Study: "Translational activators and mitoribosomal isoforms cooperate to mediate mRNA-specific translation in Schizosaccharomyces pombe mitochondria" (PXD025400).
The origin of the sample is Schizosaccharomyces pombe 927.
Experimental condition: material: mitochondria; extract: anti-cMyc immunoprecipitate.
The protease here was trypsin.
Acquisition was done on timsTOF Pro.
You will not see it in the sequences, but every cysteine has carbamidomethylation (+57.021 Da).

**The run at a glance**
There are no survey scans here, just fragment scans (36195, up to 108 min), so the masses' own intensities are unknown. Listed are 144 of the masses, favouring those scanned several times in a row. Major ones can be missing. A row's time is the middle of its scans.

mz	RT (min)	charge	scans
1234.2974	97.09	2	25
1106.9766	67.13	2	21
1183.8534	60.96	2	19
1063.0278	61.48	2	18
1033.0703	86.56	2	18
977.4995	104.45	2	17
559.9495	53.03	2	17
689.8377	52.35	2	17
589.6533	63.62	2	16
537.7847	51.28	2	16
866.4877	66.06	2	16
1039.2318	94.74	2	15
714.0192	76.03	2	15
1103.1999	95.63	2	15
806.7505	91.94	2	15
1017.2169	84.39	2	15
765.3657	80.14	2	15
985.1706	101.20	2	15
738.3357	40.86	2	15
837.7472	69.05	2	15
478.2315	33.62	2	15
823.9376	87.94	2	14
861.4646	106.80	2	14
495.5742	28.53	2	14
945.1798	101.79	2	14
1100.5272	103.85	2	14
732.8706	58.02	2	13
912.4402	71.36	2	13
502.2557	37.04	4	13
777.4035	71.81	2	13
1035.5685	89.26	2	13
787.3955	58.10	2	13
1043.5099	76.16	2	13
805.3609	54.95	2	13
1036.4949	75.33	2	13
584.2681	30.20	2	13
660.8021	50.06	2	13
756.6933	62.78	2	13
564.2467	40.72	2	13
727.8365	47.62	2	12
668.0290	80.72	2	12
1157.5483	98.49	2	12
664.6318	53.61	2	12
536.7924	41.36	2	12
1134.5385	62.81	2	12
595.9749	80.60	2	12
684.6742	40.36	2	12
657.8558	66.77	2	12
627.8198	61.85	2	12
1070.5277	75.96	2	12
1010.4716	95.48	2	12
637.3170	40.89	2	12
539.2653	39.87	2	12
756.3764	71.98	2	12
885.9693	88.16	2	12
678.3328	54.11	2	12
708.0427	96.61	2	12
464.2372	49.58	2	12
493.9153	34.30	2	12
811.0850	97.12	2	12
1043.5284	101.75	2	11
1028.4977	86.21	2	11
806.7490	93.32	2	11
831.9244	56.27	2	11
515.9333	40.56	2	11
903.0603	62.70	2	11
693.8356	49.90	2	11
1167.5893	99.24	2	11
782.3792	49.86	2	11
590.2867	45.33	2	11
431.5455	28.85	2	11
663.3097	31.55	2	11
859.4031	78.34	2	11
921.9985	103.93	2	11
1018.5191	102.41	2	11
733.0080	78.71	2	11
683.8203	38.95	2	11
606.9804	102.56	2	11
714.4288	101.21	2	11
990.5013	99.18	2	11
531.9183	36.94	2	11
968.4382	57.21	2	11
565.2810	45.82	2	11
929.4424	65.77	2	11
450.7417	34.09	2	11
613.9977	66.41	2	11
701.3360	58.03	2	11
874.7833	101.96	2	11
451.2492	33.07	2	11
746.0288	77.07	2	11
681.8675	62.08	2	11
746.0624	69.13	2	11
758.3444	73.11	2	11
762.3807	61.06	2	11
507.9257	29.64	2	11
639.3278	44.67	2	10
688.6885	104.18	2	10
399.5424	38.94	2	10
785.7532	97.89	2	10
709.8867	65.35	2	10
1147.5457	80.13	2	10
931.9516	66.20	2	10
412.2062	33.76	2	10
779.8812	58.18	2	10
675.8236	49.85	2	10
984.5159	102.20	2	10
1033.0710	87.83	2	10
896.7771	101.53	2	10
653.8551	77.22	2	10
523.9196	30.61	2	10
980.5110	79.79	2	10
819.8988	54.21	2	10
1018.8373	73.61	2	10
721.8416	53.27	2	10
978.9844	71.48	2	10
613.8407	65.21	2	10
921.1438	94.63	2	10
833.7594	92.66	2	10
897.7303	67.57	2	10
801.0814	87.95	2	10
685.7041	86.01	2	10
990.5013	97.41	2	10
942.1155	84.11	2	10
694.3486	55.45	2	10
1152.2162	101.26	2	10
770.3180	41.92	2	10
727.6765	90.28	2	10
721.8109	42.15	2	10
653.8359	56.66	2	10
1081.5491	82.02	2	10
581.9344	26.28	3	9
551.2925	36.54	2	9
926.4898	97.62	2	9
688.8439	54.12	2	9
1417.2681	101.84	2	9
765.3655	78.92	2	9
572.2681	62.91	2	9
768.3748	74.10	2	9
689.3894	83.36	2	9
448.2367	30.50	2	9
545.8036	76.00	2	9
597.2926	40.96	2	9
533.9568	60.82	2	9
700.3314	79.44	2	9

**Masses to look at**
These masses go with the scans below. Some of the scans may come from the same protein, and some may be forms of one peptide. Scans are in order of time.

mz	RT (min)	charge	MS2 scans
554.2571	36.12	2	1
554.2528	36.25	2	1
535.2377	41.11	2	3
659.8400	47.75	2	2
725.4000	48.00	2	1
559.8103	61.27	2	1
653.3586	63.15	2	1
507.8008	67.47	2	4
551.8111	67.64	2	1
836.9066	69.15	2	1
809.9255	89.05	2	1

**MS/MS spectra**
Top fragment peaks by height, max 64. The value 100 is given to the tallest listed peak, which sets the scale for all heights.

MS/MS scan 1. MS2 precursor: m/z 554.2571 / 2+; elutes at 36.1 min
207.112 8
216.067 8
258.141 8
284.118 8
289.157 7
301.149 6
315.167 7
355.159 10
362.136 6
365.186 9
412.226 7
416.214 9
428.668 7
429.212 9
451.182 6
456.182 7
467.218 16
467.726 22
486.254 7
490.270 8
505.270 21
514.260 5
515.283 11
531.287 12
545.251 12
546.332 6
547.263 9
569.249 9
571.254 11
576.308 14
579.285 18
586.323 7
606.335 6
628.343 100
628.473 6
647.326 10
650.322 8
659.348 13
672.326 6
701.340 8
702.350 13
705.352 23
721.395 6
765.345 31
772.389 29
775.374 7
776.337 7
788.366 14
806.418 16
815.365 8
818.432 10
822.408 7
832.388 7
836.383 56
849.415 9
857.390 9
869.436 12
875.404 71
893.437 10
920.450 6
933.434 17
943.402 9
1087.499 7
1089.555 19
Peptide call: SSPADAVDM(ox)AK, near certain, 99%
Peak identities: y3 365.186 | y5 579.285 | y6 650.322 | y7 765.345 | y8 836.383 | y9 933.434 | y9++ 467.218 | y4-CH4SO 416.214 | y5-CH4SO 515.283 | y6-CH4SO 586.323 | y8-CH4SO 772.389 | y9-CH4SO 869.436 | p-H2O++ 545.251

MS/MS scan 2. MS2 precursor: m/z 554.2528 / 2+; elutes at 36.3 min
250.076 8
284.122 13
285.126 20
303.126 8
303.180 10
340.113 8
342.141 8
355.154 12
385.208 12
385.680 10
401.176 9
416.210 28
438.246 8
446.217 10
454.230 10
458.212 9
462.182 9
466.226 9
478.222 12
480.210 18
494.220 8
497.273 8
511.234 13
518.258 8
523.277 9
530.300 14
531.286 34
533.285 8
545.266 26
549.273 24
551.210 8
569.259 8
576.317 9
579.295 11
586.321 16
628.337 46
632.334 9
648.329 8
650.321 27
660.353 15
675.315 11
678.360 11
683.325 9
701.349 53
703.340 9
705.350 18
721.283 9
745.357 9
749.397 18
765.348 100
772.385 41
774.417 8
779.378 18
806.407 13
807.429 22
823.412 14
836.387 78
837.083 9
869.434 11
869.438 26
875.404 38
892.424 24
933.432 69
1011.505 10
The same precursor as scan 1 and at about the same time. Recurring here: that scan's y6, y7, y8 and y9.
Peptide call: SSPADAVDM(ox)AK, near certain, 99%
Peak identities: y4 480.210 | y6 650.321 | y7 765.348 | y8 836.387 | y9 933.432 | y6-CH4SO 586.321 | y7-CH4SO 701.349 | y8-CH4SO 772.385 | y9-CH4SO 869.438 | y9-H2O++ 458.212 | int. PADAV 454.230 | int. PADAVD 569.259

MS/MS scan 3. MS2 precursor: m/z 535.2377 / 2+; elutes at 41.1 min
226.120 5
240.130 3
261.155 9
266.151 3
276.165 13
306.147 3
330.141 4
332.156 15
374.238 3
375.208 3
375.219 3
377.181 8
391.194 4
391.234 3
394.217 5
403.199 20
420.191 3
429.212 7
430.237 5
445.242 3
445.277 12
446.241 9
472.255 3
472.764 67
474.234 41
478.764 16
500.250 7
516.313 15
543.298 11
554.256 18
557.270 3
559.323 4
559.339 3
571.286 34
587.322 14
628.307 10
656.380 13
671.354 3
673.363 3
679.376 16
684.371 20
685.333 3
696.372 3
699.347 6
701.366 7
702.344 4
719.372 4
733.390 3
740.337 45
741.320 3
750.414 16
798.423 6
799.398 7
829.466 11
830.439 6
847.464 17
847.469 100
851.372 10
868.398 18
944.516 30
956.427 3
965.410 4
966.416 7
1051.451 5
Peptide call: NSQWYDTR, very likely, 90%
Peak identities: y2 276.165 | y3 391.194 | y4 554.256 | y5 740.337 | y6 868.398 | b3 330.141 | y6-NH3 851.372

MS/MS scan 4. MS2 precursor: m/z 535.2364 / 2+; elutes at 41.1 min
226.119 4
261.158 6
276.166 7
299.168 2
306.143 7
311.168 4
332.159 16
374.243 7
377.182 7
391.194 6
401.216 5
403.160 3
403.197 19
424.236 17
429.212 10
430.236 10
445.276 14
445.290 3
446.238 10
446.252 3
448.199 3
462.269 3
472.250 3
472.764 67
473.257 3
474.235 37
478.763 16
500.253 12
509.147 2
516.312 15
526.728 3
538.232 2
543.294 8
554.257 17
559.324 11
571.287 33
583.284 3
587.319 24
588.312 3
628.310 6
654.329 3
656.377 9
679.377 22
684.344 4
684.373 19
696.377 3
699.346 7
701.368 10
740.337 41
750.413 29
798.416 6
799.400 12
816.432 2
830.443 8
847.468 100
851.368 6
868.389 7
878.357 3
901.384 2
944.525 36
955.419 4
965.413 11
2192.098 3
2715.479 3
The same precursor as scan 3 and at about the same time. The peaks in common include scan 3's y2, y3, y4, y5 and y6.
Peptide call: NSQWYDTR, very likely, 90%
Peak identities: y2 276.166 | y3 391.194 | y4 554.257 | y5 740.337 | y6 868.389 | y7 955.419 | y6-NH3 851.368 | p-NH3++ 526.728

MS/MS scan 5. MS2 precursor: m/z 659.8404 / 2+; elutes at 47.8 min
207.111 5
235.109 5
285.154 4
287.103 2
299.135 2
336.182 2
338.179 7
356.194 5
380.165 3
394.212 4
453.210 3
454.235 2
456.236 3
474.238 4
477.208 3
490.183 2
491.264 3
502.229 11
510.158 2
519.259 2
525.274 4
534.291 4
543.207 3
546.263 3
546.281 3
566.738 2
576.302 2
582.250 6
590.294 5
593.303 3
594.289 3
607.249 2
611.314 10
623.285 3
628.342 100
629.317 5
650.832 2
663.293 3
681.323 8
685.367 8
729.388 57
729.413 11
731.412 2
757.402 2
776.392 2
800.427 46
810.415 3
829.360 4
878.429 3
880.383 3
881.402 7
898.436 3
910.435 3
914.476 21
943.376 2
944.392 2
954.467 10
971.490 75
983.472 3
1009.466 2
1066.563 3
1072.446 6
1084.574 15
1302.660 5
Peptide call: AYLGNATPEQVR, near certain, 99%
Peak identities: y5 628.342 | y6 729.388 | y7 800.427 | y8 914.476 | y9 971.490 | y10 1084.574 | b2 235.109 | b5 519.259 | b6 590.294 | y5-NH3 611.314 | y6-H2O++ 356.194 | y9-NH3 954.467 | y10-H2O 1066.563 | b5-NH3 502.229 | a2 207.111 | a5 491.264 | p-H2O++ 650.832 | int. LGN 285.154

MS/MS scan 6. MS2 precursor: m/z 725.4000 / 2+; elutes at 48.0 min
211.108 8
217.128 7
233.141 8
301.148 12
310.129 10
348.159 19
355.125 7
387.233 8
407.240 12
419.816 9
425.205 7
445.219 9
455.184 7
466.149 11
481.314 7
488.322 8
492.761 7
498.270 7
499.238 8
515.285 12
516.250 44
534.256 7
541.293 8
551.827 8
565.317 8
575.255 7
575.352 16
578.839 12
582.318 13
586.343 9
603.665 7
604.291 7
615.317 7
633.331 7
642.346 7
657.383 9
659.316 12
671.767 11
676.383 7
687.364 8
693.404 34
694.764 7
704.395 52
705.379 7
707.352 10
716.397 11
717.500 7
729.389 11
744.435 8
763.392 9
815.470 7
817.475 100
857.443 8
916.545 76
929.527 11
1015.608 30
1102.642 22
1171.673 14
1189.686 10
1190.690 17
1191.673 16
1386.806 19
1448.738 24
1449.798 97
Peptide call: M(ox)LSSVVLESNVKK, near certain, 99%
Peak identities: y4 488.322 | y5 575.352 | y6 704.395 | y7 817.475 | y8 916.545 | y9 1015.608 | y10 1102.642 | y10++ 551.827 | y11 1189.686 | b3 348.159 | b5 534.256 | b6 633.331 | y6-NH3 687.364 | y11-H2O 1171.673 | y11-H2O++ 586.343 | b5-H2O 516.250 | b6-H2O 615.317 | b8-H2O 857.443 | p-CH4SO++ 693.404 | p-H2O++ 716.397 | p 1449.798

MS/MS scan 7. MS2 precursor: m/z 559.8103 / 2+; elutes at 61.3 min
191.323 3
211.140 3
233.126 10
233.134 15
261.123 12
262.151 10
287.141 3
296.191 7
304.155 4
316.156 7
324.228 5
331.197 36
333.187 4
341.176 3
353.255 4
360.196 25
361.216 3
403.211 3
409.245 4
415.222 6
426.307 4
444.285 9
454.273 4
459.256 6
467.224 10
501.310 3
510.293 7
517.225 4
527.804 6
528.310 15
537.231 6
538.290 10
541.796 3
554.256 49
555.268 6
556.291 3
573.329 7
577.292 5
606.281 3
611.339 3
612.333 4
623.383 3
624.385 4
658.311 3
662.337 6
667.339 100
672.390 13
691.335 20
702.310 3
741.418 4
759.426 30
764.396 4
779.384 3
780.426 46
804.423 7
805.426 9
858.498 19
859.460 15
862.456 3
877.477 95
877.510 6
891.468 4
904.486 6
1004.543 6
Peptide call: M(ox)LVSVEIPSK, near certain, 99%
Peak identities: y3 331.197 | y4 444.285 | y5 573.329 | y6 672.390 | y7 759.426 | y8 858.498 | b2 261.123 | b3 360.196 | y5-NH3 556.291 | y7-H2O 741.418 | b6-CH4SO 611.339 | a2 233.134 | int. VSVE 415.222
Looks chimeric with: SGVPLISYER/2 at m/z 560.80, with y3 467.224 | y4 554.256 | y5 667.339 | y6 780.426 | y7 877.477

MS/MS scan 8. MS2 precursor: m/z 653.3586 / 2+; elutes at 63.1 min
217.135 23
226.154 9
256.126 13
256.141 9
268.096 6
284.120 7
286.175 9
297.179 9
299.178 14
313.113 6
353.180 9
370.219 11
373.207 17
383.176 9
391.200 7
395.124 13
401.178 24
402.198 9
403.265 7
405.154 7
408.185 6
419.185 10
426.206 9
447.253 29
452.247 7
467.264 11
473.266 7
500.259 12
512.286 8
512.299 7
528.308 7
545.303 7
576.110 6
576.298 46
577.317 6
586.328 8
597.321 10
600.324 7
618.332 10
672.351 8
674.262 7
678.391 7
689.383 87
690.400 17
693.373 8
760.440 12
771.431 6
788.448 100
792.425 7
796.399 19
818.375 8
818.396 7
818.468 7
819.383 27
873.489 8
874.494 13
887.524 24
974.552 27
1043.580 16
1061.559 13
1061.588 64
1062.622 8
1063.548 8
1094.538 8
Peptide call: MLSSVVLESNVK, near certain, 99%
Peak identities: y4 447.253 | y5 576.298 | y6 689.383 | y7 788.448 | y8 887.524 | y9 974.552 | y10 1061.588 | y6-NH3 672.351 | y7-NH3 771.431 | y10-H2O 1043.580 | b4-H2O 401.178 | b5-H2O 500.259 | a2 217.135 | int. SVV 286.175 | int. SSVV 373.207

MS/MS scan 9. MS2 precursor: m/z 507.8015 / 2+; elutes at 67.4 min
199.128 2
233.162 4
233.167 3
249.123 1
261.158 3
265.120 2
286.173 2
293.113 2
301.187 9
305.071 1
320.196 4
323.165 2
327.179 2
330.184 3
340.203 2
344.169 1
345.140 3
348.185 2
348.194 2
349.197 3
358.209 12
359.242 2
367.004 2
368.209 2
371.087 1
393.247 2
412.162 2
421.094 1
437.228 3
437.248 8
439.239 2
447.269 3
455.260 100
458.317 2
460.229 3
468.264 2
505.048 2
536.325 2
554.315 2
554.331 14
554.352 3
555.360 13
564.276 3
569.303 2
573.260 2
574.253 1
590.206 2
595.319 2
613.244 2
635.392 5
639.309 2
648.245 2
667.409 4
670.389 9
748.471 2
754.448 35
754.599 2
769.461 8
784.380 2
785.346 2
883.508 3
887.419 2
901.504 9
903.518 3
Peptide call: IFSLVPGPGK, near certain, 99%
Peak identities: y3 301.187 | y4 358.209 | y5 455.260 | y6 554.331 | y7 667.409 | y8 754.448 | y9 901.504 | b2 261.158 | b3 348.194 | y9-H2O 883.508 | b3-H2O 330.184 | a2 233.167 | a3 320.196

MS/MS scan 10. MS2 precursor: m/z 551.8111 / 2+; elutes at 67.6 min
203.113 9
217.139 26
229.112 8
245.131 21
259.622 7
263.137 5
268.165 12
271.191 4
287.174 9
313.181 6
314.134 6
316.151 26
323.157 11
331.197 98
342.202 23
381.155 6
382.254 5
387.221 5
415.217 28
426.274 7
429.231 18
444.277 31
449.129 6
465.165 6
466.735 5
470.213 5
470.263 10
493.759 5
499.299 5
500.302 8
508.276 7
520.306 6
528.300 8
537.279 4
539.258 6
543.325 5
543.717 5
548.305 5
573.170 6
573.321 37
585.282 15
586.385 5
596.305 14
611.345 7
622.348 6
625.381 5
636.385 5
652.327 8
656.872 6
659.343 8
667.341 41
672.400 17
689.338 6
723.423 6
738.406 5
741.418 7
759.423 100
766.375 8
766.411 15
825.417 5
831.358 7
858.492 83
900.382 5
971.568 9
Compared with scan 7, this peptide measures about 16.00 Da lighter. Shared peaks include that scan's y3, y4, y5, y6, y7 and y8. Moved by the same mass: that scan's b2 to 245.131.
Peptide call: MLVSVEIPSK, near certain, 99%
Peak identities: y3 331.197 | y4 444.277 | y5 573.321 | y6 672.400 | y7 759.423 | y8 858.492 | y9 971.568 | b2 245.131 | b6 659.343 | y3-H2O 313.181 | y4-H2O 426.274 | y7-H2O 741.418 | a2 217.139 | int. SVE 316.151 | int. VEI 342.202 | int. VSVE 415.217 | int. SVEI 429.231

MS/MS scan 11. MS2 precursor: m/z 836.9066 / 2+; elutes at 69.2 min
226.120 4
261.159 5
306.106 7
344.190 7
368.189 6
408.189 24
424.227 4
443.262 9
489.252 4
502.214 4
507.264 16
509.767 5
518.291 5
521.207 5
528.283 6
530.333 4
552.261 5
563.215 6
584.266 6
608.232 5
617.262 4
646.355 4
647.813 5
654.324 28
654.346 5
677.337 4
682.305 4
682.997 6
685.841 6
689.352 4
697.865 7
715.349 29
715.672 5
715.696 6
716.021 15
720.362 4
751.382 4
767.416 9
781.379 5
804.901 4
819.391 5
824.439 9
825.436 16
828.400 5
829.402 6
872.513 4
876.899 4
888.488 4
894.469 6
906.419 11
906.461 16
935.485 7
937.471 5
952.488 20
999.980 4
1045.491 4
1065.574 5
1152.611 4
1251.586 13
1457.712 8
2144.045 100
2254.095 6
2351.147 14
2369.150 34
Peptide call: NTSM(ox)ASLQGLFVM(ox)NK, near certain, 99%
Peak identities: y2 261.159 | y3 408.189 | y4 507.264 | y5 654.324 | y6 767.416 | y7 824.439 | y8 952.488 | y9 1065.574 | y10 1152.611 | y12++ 685.841 | y13 1457.712 | b5 521.207 | b6 608.232 | y4-CH4SO 443.262 | y4-H2O 489.252 | y8-CH4SO 888.488 | y12-NH3++ 677.337 | y13-H2O++ 720.362 | p-CH4SO++ 804.901 | p-NH3++ 828.400

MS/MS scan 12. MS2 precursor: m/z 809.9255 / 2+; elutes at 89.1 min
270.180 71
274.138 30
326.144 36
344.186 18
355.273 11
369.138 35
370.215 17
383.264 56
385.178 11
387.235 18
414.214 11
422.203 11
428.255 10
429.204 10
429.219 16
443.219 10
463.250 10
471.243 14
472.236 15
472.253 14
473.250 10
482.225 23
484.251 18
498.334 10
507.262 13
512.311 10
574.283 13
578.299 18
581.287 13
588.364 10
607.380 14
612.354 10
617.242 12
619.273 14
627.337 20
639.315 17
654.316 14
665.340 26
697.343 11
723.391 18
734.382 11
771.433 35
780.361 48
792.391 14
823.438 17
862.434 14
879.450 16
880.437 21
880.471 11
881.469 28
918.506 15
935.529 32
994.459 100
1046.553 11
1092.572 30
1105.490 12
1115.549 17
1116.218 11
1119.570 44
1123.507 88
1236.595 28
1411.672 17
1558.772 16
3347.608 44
Peptide call: AVVLLEDVDSAFQGR, near certain, 99%
Peak identities: y4 507.262 | y5 578.299 | y6 665.340 | y7 780.361 | y9 994.459 | y10 1123.507 | y11 1236.595 | b3 270.180 | b4 383.264 | y10-H2O 1105.490 | b6-H2O 607.380 | int. LLED 471.243

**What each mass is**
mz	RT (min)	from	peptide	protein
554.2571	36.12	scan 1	SSPADAVDM(ox)AK	SPAC644.07
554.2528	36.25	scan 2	SSPADAVDM(ox)AK	SPAC644.07
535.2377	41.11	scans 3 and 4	NSQWYDTR	SPAC644.07
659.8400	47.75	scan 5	AYLGNATPEQVR	SPAC644.07
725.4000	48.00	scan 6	M(ox)LSSVVLESNVKK	SPAC644.07
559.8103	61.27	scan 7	M(ox)LVSVEIPSK	SPAC644.07
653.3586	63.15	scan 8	MLSSVVLESNVK	SPAC644.07
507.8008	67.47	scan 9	IFSLVPGPGK	SPAC644.07
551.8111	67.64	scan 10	MLVSVEIPSK	SPAC644.07
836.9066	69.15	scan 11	NTSM(ox)ASLQGLFVM(ox)NK	SPAC644.07
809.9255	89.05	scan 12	AVVLLEDVDSAFQGR	SPAC644.07

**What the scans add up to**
- Scans 1, 2, 3, 4, 5, 6, 7, 8, 9, 10, 11 and 12: 9 peptides of Probable mitochondrial chaperone bcs1 (SPAC644.07, Q9P6Q3). These scans cover residues 56-65, 113-122, 206-218, 230-237, 296-310, 366-377 and 402-427 of its 449 residues.